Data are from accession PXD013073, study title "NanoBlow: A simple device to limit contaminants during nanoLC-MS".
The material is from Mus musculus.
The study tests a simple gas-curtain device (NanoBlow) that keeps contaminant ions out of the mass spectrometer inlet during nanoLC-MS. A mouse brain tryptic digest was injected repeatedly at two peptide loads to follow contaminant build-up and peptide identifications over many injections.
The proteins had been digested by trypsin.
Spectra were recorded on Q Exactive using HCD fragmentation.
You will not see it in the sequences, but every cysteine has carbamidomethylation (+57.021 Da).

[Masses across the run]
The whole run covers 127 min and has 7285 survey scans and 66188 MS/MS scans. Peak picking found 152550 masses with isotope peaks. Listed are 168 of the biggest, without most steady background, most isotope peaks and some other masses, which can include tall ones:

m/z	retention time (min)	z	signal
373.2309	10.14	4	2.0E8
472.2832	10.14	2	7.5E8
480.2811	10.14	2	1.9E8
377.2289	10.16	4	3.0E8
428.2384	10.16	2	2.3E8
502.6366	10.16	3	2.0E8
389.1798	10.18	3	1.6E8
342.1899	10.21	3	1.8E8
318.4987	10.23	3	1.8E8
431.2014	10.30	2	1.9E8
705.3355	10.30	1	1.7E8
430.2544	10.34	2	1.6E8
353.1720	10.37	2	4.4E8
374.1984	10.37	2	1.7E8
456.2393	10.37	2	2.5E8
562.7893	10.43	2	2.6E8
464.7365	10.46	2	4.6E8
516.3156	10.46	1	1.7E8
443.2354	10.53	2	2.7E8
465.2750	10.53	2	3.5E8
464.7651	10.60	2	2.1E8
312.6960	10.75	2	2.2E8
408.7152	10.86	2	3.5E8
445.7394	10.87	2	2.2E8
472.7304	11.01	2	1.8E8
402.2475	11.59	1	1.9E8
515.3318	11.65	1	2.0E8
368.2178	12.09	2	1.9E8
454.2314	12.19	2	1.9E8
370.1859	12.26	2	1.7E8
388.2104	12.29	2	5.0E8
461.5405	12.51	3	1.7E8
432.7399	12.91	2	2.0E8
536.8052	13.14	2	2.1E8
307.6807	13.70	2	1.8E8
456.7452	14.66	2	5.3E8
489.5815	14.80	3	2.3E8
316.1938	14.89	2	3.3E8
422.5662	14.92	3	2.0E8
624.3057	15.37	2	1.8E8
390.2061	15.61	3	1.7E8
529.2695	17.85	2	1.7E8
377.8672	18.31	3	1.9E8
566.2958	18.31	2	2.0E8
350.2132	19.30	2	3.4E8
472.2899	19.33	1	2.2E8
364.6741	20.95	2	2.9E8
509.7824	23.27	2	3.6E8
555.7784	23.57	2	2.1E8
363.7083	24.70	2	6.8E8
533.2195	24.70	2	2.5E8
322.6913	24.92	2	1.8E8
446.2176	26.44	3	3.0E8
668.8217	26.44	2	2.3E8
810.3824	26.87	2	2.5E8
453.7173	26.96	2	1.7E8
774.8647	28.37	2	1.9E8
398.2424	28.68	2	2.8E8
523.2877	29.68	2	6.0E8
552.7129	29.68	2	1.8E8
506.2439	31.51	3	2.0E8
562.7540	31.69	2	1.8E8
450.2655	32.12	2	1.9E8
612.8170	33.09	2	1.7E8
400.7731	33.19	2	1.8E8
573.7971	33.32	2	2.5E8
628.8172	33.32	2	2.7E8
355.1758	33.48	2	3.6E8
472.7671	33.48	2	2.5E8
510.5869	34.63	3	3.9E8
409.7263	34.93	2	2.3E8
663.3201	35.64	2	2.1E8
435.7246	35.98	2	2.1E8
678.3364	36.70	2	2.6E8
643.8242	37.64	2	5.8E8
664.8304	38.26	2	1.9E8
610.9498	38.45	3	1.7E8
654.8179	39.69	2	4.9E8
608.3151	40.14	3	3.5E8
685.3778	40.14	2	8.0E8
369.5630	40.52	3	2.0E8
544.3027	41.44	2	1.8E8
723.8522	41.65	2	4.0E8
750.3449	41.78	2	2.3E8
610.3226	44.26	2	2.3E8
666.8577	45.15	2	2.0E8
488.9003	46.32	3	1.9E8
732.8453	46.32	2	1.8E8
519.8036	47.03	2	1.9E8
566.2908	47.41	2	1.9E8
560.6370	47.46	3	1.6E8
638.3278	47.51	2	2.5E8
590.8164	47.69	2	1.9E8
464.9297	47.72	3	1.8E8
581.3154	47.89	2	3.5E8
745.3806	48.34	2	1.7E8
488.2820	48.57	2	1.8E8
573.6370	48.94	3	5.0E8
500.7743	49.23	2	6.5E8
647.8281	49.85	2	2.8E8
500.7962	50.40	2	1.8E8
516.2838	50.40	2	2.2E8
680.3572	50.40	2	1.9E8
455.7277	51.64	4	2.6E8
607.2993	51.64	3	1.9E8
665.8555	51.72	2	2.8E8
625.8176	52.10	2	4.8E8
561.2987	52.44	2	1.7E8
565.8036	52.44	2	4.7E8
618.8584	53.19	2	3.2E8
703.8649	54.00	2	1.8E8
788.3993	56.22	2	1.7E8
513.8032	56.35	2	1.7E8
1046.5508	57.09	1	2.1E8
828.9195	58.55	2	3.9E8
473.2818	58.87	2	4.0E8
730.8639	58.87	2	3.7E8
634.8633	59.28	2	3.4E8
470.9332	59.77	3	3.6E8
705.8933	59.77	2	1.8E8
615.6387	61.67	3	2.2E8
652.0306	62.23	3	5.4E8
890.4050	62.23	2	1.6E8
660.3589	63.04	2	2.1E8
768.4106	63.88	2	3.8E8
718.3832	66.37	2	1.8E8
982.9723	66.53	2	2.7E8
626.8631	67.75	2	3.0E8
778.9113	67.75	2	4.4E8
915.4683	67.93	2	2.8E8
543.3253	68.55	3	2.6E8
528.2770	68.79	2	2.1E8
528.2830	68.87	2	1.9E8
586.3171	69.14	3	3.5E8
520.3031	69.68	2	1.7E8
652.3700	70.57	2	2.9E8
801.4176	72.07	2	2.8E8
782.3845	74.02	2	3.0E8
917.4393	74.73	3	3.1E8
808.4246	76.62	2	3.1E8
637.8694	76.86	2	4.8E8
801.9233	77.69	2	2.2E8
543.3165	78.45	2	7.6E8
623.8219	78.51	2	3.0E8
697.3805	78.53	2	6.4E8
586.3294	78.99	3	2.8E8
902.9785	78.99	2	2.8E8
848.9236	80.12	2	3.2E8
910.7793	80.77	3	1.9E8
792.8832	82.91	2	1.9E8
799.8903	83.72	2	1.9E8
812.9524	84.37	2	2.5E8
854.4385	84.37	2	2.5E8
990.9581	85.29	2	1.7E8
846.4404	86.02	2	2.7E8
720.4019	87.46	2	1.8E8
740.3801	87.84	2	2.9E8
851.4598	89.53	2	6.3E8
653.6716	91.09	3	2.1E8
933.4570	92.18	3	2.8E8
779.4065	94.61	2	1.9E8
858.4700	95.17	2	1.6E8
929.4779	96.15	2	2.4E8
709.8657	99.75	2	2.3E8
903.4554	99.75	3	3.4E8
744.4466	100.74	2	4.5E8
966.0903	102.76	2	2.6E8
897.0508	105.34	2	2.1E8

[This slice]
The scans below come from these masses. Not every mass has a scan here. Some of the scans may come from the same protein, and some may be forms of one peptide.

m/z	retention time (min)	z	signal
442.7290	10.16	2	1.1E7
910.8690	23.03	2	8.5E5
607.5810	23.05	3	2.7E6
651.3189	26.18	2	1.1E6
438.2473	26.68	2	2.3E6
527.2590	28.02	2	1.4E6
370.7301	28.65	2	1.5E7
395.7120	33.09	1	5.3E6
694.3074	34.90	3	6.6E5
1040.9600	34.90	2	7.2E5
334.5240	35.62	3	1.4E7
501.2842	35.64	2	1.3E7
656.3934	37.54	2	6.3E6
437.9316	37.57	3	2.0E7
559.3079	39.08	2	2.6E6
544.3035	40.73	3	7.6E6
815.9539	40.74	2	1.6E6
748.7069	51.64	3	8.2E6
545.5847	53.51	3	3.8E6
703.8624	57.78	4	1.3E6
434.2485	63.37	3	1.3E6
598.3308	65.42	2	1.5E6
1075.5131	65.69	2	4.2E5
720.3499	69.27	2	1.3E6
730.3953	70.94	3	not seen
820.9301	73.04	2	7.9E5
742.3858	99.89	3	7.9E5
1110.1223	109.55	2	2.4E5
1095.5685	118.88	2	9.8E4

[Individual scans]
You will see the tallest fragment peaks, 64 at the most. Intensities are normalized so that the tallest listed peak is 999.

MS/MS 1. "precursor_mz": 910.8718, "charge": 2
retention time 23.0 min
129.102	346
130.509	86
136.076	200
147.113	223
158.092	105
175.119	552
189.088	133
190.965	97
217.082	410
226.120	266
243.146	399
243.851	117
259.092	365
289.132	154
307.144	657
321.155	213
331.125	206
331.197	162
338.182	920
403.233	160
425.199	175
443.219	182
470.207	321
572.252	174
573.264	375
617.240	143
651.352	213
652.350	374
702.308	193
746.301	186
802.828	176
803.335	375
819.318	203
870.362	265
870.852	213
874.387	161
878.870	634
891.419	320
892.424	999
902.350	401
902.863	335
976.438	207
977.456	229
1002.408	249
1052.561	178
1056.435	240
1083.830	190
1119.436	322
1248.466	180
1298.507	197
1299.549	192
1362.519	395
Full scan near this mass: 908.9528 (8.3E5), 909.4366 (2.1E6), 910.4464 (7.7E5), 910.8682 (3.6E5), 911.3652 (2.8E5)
Assignment: SENKNEGQDAMM[Oxidation]YCK
How sure: 0.85
Runners-up: SENKNEGQDAM[Oxidation]MYCK (prob. 0.10)
Too few site-determining ions to place the modification firmly.
From: Neuroplastin (Nptn, P97300)
Fragment ions for the first candidate: y1 147.11; y2 307.14; y3 470.21; y4 617.24; y6 819.32; y9 1119.44; y10 1248.47; y11 1362.52; y13^2 802.83; b2 217.08; b3 331.13; b5 573.26; b6 702.31; b9 1002.41; y1-H2O 129.10; y2-H2O 289.13; y11-CH4SO 1298.51; b8-NH3 870.36; b10-NH3 1056.44; a2 189.09; prec-CH4SO^2 878.87; prec-NH3^2 902.35; immonium Y 136.08

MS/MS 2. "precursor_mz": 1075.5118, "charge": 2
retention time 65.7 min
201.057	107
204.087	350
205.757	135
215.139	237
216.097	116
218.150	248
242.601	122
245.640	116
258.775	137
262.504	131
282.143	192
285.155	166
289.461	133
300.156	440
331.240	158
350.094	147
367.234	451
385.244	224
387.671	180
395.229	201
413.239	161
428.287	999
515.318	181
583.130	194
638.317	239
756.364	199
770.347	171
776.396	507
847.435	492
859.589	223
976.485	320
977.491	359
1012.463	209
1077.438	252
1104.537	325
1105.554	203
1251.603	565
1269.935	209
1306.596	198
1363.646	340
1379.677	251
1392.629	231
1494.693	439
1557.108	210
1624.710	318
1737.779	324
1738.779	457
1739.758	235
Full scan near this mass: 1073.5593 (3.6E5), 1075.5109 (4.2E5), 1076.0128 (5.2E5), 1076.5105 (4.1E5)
Assignment: EIGINEDQFQEACTSPLAK
How sure: 0.99
Runners-up: none
From: Cilia- and flagella-associated protein 36 (Cfap36, Q8C6E0)
Fragment ions: y2 218.15; y3 331.24; y4 428.29; y5 515.32; y7 776.40; y8 847.44; y9 976.49; y10 1104.54; y11 1251.60; y12 1379.68; y13 1494.69; y15 1737.78; b3 300.16; b4 413.24; b3-H2O 282.14; b4-H2O 395.23; b6-H2O 638.32; a2 215.14; a4 385.24; internal GIN 285.16; y9 M+1 977.49; y15 M+1 1738.78

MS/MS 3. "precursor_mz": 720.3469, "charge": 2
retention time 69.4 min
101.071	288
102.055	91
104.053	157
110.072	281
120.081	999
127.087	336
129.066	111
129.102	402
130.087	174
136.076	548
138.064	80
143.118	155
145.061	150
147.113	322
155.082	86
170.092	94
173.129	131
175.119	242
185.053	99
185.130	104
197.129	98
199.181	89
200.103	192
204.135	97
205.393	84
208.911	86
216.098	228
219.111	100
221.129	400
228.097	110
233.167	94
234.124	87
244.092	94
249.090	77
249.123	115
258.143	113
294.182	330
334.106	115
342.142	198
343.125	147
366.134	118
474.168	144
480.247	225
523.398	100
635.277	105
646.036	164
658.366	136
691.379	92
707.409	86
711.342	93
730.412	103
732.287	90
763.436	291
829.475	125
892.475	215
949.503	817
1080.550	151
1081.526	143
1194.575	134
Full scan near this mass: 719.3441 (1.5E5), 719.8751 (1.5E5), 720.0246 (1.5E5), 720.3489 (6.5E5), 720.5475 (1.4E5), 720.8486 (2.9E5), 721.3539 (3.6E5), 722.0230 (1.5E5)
Assignment: SGTNMGEGLLGEFK
How sure: 0.99
Runners-up: none
From: Diacylglycerol kinase epsilon (Dgke, Q9R1C6)
Fragment ions: y1 147.11; y2 294.18; y4 480.25; y7 763.44; y8 892.48; y9 949.50; y10 1080.55; y11 1194.58; b2 145.06; y1-H2O 129.10; y1-NH3 130.09; b3-H2O 228.10; b4-H2O 342.14; b4-NH3 343.13; b5-NH3 474.17; prec-H2O^2 711.34; internal TN 216.10; internal GEG 244.09; immonium E 102.06; immonium M 104.05; immonium F 120.08

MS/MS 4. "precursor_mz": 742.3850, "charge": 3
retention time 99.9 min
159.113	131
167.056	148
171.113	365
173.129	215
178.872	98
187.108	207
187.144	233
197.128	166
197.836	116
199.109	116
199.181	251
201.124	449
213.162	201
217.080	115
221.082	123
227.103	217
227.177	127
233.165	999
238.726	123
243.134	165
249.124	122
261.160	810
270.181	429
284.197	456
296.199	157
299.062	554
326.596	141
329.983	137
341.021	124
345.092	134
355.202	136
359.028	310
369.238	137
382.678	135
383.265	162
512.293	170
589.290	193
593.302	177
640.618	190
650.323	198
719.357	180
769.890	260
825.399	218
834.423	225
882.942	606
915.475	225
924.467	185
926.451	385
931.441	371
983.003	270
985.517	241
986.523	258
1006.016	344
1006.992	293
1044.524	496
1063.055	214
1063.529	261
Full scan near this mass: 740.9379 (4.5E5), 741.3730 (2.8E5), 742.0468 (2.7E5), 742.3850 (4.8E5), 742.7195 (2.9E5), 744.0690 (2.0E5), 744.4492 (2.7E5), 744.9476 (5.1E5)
Assignment: FLISPEFFTVLHSNPSAYR
How sure: 0.90
Runners-up: none
From: E3 ubiquitin-protein ligase HECW2 (Hecw2, Q6I6G8)
Fragment ions: y5 593.30; y8 931.44; y9 1044.52; y13^2 769.89; y15^2 882.94; y16^2 926.45; y17^2 983.00; b2 261.16; b7 834.42; y14-H2O^2 825.40; a2 233.17

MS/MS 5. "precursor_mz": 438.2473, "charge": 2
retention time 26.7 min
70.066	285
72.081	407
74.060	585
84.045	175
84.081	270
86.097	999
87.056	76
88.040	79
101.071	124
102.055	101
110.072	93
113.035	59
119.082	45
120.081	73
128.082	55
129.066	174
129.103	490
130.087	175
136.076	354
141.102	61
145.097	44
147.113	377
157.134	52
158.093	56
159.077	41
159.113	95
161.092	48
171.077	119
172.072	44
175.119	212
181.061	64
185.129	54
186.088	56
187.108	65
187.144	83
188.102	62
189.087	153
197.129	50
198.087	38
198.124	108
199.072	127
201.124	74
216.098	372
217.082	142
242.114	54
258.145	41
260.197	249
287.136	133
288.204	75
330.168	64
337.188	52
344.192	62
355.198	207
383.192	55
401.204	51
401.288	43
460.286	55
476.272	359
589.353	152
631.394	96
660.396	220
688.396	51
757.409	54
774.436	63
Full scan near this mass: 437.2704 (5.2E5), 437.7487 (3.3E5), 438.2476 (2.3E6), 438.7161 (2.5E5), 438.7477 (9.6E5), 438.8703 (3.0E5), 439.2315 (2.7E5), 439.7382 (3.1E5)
Assignment: TNAISEIK
How sure: 0.99
Runners-up: none
From: Drebrin-like protein (Dbnl, Q62418)
Fragment ions: y1 147.11; y2 260.20; y4 476.27; y5 589.35; y6 660.40; y7 774.44; b2 216.10; b3 287.14; y1-H2O 129.10; y1-NH3 130.09; y7-NH3 757.41; b2-H2O 198.09; b2-NH3 199.07; b4-NH3 383.19; a1 74.06; a2 188.10; internal AI-CO 157.13; internal NA-CO 158.09; internal AI 185.13; internal NA 186.09; internal SE-CO 189.09; internal IS 201.12; internal SE 217.08; internal ISE 330.17; internal AISE 401.20; immonium E-H2O 84.05; immonium K-NH3 84.08; immonium L/I 86.10; immonium N 87.06; immonium E 102.06

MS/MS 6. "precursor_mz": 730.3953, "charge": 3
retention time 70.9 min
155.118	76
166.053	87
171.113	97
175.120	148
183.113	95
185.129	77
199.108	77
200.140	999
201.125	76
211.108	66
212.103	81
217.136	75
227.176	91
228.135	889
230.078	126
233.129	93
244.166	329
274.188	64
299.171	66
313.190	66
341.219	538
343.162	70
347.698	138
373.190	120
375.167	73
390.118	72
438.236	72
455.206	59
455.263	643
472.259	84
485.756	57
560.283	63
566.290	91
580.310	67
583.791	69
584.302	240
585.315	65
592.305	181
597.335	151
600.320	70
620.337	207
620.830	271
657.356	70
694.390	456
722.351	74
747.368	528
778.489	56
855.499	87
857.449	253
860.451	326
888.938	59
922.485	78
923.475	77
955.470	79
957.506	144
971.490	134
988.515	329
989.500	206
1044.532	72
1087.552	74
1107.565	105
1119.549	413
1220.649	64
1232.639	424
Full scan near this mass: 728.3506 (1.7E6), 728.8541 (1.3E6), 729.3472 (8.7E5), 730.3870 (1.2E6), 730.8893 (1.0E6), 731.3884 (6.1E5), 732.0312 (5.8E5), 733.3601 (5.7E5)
Assignment: no confident match

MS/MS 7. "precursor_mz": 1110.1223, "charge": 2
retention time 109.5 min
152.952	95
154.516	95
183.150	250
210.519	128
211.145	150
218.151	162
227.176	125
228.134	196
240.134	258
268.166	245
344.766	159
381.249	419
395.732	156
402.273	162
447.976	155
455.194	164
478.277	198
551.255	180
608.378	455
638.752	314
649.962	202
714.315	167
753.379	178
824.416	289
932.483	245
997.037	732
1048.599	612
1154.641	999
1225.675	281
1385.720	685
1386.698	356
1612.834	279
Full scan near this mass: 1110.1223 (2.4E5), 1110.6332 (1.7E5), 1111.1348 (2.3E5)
Assignment: LLPIGLNICAPGDQELIALAK
How sure: 0.90
Runners-up: none
From: Ryanodine receptor 2 (Ryr2, E9Q401)
Fragment ions: y2 218.15; y4 402.27; y11 1154.64; y12 1225.68; y13 1385.72; y15 1612.83; y19^2 997.04; b2 227.18; b10-NH3 1048.60; internal LP-CO 183.15; internal LP 211.15; internal LN 228.13; internal PIG 268.17; internal LPIG 381.25; internal PIGLNI 608.38

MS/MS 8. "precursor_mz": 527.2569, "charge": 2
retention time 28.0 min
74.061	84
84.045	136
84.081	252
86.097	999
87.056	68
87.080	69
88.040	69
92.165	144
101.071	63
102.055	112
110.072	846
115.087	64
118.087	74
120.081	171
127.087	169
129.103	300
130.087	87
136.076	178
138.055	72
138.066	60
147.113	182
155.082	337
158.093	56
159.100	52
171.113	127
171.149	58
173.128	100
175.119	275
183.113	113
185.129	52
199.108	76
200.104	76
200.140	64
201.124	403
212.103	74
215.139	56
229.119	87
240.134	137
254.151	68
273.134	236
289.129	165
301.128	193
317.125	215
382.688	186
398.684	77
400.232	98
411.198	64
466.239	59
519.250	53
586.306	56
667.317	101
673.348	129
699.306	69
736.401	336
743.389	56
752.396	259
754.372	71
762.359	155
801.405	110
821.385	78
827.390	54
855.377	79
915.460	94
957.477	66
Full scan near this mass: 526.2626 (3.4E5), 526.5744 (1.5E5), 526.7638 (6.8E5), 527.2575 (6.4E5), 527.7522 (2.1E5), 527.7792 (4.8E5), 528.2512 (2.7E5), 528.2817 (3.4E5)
Assignment: unidentified

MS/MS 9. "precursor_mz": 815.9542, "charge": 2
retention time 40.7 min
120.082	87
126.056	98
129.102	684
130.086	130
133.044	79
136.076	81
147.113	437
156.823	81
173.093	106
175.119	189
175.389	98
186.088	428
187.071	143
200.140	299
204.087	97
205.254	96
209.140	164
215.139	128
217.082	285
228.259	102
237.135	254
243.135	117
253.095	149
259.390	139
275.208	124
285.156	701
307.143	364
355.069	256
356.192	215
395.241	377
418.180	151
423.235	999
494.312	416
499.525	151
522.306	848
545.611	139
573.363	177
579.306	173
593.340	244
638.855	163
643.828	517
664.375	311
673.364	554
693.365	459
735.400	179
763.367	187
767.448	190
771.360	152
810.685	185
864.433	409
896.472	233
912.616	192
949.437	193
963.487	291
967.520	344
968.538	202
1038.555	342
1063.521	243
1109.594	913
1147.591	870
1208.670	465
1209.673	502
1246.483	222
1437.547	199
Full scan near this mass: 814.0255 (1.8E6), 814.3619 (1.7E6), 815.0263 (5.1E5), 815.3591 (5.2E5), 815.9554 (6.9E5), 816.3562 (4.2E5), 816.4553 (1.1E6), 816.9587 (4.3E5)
Assignment: TALHVAAAEGHVEVVK
How sure: 0.99
Runners-up: none
From: Glutaminase kidney isoform, mitochondrial (Gls, D3Z7P3)
Fragment ions: y1 147.11; y5 573.36; y7 767.45; y8 896.47; y9 967.52; y10 1038.56; y11 1109.59; y12 1208.67; y13^2 673.36; b2 173.09; b4 423.24; b5 522.31; b6 593.34; b7 664.38; b12^2 579.31; b13^2 643.83; b14^2 693.37; y1-H2O 129.10; y1-NH3 130.09; a4 395.24; a5 494.31; internal EG 187.07; internal HV-CO 209.14; internal HV 237.14; y12 M+1 1209.67

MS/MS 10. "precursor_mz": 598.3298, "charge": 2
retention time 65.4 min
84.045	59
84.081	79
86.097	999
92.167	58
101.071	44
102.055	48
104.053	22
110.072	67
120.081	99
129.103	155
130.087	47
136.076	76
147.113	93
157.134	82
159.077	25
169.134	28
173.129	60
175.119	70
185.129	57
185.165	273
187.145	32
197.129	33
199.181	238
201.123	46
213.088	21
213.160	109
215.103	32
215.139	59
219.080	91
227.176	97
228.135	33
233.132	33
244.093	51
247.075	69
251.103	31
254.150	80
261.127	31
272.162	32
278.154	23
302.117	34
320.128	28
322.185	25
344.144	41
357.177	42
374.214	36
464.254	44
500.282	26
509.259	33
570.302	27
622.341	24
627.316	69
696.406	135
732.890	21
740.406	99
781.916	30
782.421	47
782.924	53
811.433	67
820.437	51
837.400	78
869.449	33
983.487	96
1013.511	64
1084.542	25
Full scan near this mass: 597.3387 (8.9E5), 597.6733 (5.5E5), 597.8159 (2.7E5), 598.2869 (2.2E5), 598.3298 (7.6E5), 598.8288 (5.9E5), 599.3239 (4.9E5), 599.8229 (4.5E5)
Assignment: VLNELYSVMK
How sure: 0.99
Runners-up: none
From: SLIT-ROBO Rho GTPase-activating protein 2 (Srgap2, Q91Z67)
Fragment ions: y1 147.11; y2 278.15; y4 464.25; y5 627.32; y6 740.41; y7 869.45; y8 983.49; b2 213.16; y1-H2O 129.10; y1-NH3 130.09; y2-NH3 261.13; a2 185.17; internal LN 228.14; internal NE 244.09; internal YS 251.10; internal LNE 357.18; immonium E-H2O 84.05; immonium K-NH3 84.08; immonium L/I 86.10; immonium E 102.06; immonium M 104.05; immonium Y 136.08
Likely interfering peptide: LASDAGIFFTR (2+, m/z 599.32): y1 175.12; b2 185.13; b3 272.16; y4 570.30; y9 1013.51; y10 1084.54

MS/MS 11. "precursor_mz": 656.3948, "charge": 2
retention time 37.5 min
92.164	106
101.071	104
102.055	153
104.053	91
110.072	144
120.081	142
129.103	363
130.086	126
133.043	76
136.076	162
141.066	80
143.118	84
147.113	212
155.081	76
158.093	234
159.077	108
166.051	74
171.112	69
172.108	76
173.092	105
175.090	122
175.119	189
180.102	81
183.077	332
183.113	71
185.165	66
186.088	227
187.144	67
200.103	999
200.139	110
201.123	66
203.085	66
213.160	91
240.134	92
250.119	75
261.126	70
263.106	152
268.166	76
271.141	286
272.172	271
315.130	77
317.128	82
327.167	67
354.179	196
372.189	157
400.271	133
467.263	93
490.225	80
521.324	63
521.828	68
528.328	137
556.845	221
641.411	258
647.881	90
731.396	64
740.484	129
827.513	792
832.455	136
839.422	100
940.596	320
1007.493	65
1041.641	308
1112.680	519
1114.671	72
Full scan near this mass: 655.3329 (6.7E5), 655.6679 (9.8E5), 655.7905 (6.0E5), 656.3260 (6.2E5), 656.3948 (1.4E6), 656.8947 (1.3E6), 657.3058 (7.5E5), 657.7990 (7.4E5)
Assignment: AQATISVLQKPR
How sure: 0.99
Runners-up: none
From: Neuroplastin (Nptn, P97300)
Fragment ions: y1 175.12; y2 272.17; y3 400.27; y4 528.33; y5 641.41; y6 740.48; y7 827.51; y8 940.60; y9 1041.64; y9^2 521.32; y10 1112.68; y10^2 556.85; b2 200.10; b3 271.14; b4 372.19; y1-NH3 158.09; b2-NH3 183.08; b4-H2O 354.18; b5-H2O 467.26; a2 172.11; prec-NH3^2 647.88; internal AT-H2O 155.08; internal AT 173.09; internal IS-H2O 183.11; internal VL-CO 185.17; internal IS 201.12; internal VL 213.16; immonium Q 101.07; y9^2 M+1 521.83

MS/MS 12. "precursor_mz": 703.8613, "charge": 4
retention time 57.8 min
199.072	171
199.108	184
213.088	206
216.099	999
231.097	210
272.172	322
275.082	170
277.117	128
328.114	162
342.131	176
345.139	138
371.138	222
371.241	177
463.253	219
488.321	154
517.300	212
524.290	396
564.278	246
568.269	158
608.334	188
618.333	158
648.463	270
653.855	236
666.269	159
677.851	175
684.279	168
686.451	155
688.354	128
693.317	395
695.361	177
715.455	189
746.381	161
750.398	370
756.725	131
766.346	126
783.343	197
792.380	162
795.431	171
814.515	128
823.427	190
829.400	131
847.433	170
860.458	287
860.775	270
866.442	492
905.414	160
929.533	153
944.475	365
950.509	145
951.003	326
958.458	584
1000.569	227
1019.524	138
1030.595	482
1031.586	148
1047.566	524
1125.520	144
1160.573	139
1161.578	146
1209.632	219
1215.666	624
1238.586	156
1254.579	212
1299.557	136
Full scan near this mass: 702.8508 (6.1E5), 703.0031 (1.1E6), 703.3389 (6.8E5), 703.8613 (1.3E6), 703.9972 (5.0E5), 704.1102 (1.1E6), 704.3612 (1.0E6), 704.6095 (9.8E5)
Assignment: SQESLTEHPSEMLKPAPSISSISQTK
How sure: 0.90
Runners-up: none
From: Neurobeachin (Nbea, Q9EPN1)
Fragment ions: y4 463.25; y7 750.40; y9 950.51; y10 1047.57; y10^2 524.29; y12 1215.67; y12^2 608.33; y18^2 951.00; y19^2 1019.52; y21^3 756.73; y23^3 823.43; y24^3 866.44; b2 216.10; b3 345.14; b19^3 688.35; b2-NH3 199.07; b3-NH3 328.11

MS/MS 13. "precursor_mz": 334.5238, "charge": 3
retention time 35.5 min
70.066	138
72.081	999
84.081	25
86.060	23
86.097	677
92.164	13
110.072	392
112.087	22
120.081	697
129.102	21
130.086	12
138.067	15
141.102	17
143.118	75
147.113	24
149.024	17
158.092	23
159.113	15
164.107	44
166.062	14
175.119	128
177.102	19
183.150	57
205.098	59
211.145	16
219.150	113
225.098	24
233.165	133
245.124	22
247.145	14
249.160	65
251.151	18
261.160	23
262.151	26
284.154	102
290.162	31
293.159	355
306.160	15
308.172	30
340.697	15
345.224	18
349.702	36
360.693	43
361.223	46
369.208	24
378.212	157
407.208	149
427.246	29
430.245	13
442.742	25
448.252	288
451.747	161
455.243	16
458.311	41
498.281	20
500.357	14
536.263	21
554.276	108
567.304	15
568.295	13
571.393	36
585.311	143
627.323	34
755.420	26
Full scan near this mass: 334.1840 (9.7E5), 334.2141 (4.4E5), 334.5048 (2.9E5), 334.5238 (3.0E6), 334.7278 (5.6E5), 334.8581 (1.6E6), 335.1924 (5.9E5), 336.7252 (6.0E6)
Assignment: VFGLHSVSR
How sure: 0.99
Runners-up: none
From: Dihydropyrimidinase-related protein 1 (Crmp1, P97427)
Fragment ions: y1 175.12; y2 262.15; y3 361.22; y4 448.25; y5 585.31; y5^2 293.16; y6^2 349.70; y7 755.42; y7^2 378.21; y8^2 451.75; b2 247.15; y1-NH3 158.09; y2-NH3 245.12; y4-H2O 430.25; y5-H2O 567.30; y5-H2O^2 284.15; y6-H2O^2 340.70; y7-H2O^2 369.21; y8-H2O^2 442.74; a2 219.15; internal FG-CO 177.10; internal FG 205.10; internal HS 225.10; internal LH 251.15; internal GLH 308.17; internal FGLH 455.24; immonium V 72.08; immonium L/I 86.10; immonium H 110.07; immonium R-NH3 112.09; immonium F 120.08

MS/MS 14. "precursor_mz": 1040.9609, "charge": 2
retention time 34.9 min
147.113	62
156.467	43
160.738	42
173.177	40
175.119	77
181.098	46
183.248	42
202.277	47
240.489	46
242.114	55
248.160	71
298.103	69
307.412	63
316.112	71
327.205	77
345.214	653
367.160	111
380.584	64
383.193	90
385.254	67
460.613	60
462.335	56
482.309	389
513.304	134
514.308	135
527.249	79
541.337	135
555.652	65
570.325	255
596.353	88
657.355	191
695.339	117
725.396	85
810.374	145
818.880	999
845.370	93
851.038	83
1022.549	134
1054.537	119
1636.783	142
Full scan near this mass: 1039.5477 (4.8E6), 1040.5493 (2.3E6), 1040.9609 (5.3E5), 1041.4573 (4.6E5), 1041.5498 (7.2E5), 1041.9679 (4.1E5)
Assignment: EGEEPGPDSENSQENPPLR
How sure: 0.90
Runners-up: none
From: MAP kinase-activating death domain protein (Madd, Q80U28)
Fragment ions: y1 175.12; y3 385.25; y4 482.31; y5 596.35; y6 725.40; y9 1054.54; y15 1636.78; y15^2 818.88; b3 316.11; y15-NH3^2 810.37; b3-H2O 298.10; internal PGPD 367.16

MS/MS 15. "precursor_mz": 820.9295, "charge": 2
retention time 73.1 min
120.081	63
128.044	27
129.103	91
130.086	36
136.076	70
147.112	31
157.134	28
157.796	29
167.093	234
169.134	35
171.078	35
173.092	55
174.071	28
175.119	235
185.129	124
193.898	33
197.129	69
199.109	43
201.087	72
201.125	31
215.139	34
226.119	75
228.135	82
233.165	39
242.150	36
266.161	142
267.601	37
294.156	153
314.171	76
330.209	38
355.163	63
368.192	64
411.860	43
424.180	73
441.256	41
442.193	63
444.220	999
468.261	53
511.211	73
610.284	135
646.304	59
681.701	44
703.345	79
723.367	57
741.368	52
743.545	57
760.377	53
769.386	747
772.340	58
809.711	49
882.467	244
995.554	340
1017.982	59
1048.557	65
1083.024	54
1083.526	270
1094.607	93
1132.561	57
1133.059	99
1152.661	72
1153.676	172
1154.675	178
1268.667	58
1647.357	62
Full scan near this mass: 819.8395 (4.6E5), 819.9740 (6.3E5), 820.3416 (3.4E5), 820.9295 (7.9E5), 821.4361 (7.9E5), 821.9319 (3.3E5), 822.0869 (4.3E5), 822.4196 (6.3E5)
Assignment: EAATSSVLLPLDPGDR
How sure: 0.99
Runners-up: none
From: Cerebellin-3 (Cbln3, Q9JHG0)
Fragment ions: y1 175.12; y4 444.22; y7 769.39; y8 882.47; y9 995.55; y10 1094.61; y12 1268.67; b2 201.09; b7 646.30; b4-H2O 355.16; b5-H2O 442.19; b8-H2O 741.37; a2 173.09

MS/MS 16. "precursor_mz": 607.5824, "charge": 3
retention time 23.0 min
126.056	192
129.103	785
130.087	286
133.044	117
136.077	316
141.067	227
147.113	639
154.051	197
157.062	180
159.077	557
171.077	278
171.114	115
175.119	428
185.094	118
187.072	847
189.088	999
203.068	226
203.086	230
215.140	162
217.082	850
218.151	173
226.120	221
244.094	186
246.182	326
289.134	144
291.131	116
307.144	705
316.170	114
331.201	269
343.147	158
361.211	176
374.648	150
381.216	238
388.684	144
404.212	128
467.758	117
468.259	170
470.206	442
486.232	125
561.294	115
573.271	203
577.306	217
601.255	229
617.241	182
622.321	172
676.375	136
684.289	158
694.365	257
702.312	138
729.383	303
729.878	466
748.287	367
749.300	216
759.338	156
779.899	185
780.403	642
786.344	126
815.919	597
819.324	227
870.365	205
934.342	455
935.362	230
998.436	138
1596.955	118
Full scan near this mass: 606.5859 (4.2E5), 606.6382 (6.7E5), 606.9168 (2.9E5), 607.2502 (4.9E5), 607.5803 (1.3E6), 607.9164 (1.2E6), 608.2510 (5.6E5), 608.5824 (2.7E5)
Assignment: SENKNEGQDAM[Oxidation]MYCK
How sure: 0.50
Runners-up: SENKNEGQDAMM[Oxidation]YCK (prob. 0.50)
Too few site-determining ions to place the modification firmly.
From: Neuroplastin (Nptn, P97300)
Fragment ions for the first candidate: y1 147.11; y2 307.14; y3 470.21; y4 601.26; y5 748.29; y5^2 374.65; y6 819.32; y7 934.34; b2 217.08; b5 573.27; b6 702.31; b7 759.34; y1-H2O 129.10; y1-NH3 130.09; y2-H2O 289.13; b6-H2O 684.29; b6-NH3^2 343.15; b8-NH3 870.37; b13-NH3^2 749.30; a2 189.09; internal ENKN 486.23; immonium C(cam) 133.04; immonium Y 136.08

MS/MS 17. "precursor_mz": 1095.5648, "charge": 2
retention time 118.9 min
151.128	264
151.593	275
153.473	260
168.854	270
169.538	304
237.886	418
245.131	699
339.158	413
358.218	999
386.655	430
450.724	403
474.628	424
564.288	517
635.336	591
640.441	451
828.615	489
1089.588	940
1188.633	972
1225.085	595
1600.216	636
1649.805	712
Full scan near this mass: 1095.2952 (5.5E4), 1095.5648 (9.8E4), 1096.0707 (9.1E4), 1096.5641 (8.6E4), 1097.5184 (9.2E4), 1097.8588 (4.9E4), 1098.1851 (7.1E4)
Assignment: MLLLADMDVVNQLVAGGQFR
How sure: 0.90
Runners-up: none
From: Synaptophysin (Syp, Q62277)
Fragment ions: y5 564.29; y6 635.34; y10 1089.59; y11 1188.63; b2 245.13; b3 358.22

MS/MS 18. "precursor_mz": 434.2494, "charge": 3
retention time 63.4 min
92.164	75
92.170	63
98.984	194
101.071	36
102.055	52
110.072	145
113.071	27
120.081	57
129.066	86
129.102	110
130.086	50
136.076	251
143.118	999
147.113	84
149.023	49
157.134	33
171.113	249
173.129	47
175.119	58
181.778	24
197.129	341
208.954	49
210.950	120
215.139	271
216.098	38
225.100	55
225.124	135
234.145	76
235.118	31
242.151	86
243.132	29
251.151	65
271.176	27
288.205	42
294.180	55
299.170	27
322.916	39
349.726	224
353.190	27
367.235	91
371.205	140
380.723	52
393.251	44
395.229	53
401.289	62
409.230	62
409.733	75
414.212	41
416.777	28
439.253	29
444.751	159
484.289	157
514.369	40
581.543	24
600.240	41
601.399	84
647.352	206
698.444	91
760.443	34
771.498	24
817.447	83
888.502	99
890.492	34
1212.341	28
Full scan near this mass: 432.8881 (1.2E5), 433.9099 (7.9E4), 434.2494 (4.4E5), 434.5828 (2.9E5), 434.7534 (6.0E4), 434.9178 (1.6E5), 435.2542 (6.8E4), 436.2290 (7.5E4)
Assignment: ELGIAGLYLHSK
How sure: 0.99
Runners-up: none
From: Microtubule-associated protein (Map4, E9PZ43)
Fragment ions: y1 147.11; y2 234.15; y3 371.21; y4 484.29; y5 647.35; y6 760.44; y6^2 380.72; y7^2 409.23; y8 888.50; y8^2 444.75; b2 243.13; b8 817.45; y1-H2O 129.10; y1-NH3 130.09; y3-H2O 353.19; b2-H2O 225.12; b4-H2O 395.23; a1 102.06; a2 215.14; internal GIA 242.15; internal GIAG 299.17; internal YLH 414.21; immonium H 110.07; immonium Y 136.08

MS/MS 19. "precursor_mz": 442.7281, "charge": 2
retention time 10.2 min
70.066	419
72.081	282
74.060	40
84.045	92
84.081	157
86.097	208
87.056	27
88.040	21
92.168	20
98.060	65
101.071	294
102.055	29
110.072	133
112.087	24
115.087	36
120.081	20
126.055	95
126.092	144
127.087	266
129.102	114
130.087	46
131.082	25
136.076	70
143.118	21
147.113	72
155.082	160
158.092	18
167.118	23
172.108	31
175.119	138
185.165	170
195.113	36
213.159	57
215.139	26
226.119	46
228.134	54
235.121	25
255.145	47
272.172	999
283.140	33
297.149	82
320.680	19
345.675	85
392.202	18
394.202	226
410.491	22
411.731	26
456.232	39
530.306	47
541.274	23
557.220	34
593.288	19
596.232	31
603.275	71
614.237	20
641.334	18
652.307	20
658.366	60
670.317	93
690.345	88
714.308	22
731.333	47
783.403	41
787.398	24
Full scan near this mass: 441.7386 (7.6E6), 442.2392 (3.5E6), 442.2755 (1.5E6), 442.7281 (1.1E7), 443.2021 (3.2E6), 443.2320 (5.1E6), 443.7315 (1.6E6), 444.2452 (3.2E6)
Assignment: PPPHHSGR
How sure: 0.98
Runners-up: none
From: NADH dehydrogenase [ubiquinone] iron-sulfur protein 5 (Ndufs5, Q99LY9)
Fragment ions: y1 175.12; y4 456.23; y5 593.29; y5^2 297.15; y6 690.35; y6^2 345.68; y7 787.40; y7^2 394.20; b2 195.11; y1-NH3 158.09; a2 167.12; immonium P 70.07; immonium H 110.07; immonium R-NH3 112.09

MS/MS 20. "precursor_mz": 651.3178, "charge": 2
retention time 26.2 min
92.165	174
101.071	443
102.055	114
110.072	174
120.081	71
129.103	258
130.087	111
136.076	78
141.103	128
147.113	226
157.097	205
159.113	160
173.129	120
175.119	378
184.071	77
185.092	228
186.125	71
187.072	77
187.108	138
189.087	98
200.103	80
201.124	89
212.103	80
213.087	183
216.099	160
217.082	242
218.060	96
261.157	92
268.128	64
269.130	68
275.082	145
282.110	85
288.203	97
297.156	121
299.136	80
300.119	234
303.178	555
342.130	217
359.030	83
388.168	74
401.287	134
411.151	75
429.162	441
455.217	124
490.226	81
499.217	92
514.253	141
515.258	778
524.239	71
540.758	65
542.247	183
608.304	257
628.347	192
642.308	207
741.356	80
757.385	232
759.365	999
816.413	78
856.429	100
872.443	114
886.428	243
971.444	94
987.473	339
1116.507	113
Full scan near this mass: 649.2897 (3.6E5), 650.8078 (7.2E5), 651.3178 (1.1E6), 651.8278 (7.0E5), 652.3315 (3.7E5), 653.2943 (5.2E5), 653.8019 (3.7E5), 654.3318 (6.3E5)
Assignment: VSQTEEIPDQR
How sure: 0.99
Runners-up: none
From: Calmodulin-regulated spectrin-associated protein 1 (Camsap1, A2AHC3)
Fragment ions: y1 175.12; y2 303.18; y4 515.26; y5 628.35; y6 757.39; y7 886.43; y8 987.47; b2 187.11; b3-H2O 297.16; a2 159.11; internal EIPD 455.22; immonium Q 101.07; immonium E 102.06

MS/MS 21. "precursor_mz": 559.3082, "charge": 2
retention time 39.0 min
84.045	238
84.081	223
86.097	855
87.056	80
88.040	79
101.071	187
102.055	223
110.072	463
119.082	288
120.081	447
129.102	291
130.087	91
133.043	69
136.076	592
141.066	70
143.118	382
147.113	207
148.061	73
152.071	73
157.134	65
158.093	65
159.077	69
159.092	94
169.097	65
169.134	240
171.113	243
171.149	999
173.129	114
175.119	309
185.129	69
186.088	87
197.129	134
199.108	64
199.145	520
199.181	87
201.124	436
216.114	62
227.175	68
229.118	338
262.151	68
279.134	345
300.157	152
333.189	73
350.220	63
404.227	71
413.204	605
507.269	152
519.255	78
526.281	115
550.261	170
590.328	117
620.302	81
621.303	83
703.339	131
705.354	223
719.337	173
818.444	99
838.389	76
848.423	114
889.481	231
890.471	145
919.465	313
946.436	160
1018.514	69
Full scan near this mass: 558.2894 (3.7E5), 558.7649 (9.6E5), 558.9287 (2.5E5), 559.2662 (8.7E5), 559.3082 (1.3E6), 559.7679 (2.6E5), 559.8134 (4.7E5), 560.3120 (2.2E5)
Assignment: VVANLAHPPAE
How sure: 0.99
Runners-up: none
From: Protein-tyrosine kinase 2-beta (Ptk2b, Q9QVP9)
Fragment ions: y1 148.06; y4 413.20; y5 550.26; y6 621.30; y8 848.42; y9 919.47; b2 199.15; a2 171.15; immonium E-H2O 84.05; immonium L/I 86.10; immonium N 87.06; immonium E 102.06; immonium H 110.07

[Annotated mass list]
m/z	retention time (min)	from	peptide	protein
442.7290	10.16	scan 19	PPPHHSGR	Ndufs5
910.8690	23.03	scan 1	SENKNEGQDAMM[Oxidation]YCK (site uncertain)	Nptn
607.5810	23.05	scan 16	SENKNEGQDAM[Oxidation]MYCK (site uncertain)	Nptn
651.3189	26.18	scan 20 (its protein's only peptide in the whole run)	VSQTEEIPDQR	Camsap1 (rests on one peptide)
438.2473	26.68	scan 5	TNAISEIK	Dbnl
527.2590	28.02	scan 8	unknown	-
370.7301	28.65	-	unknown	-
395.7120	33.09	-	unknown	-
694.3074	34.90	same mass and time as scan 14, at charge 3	EGEEPGPDSENSQENPPLR	Madd
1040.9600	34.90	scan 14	EGEEPGPDSENSQENPPLR	Madd
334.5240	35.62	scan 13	VFGLHSVSR	Crmp1
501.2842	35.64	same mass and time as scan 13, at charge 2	VFGLHSVSR	Crmp1
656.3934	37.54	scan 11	AQATISVLQKPR	Nptn
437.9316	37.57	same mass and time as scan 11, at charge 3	AQATISVLQKPR	Nptn
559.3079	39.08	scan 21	VVANLAHPPAE	Ptk2b
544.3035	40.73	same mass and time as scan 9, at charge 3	TALHVAAAEGHVEVVK	Gls
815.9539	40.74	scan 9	TALHVAAAEGHVEVVK	Gls
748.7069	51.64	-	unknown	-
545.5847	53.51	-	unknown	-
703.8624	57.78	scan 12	SQESLTEHPSEMLKPAPSISSISQTK	Nbea
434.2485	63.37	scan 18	ELGIAGLYLHSK	Map4
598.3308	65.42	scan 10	VLNELYSVMK	Srgap2
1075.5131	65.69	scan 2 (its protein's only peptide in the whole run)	EIGINEDQFQEACTSPLAK	Cfap36 (rests on one peptide)
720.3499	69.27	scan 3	SGTNMGEGLLGEFK	Dgke
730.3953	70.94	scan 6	unknown	-
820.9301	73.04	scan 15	EAATSSVLLPLDPGDR	Cbln3
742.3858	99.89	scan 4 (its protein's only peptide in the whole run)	FLISPEFFTVLHSNPSAYR	Hecw2 (rests on one peptide)
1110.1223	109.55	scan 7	LLPIGLNICAPGDQELIALAK	Ryr2
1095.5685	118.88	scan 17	MLLLADMDVVNQLVAGGQFR	Syp

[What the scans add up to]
- Scans 1, 11 and 16: 2 peptides of Neuroplastin (Nptn, P97300). These scans cover residues 138-149 and 245-259 of its 397 residues.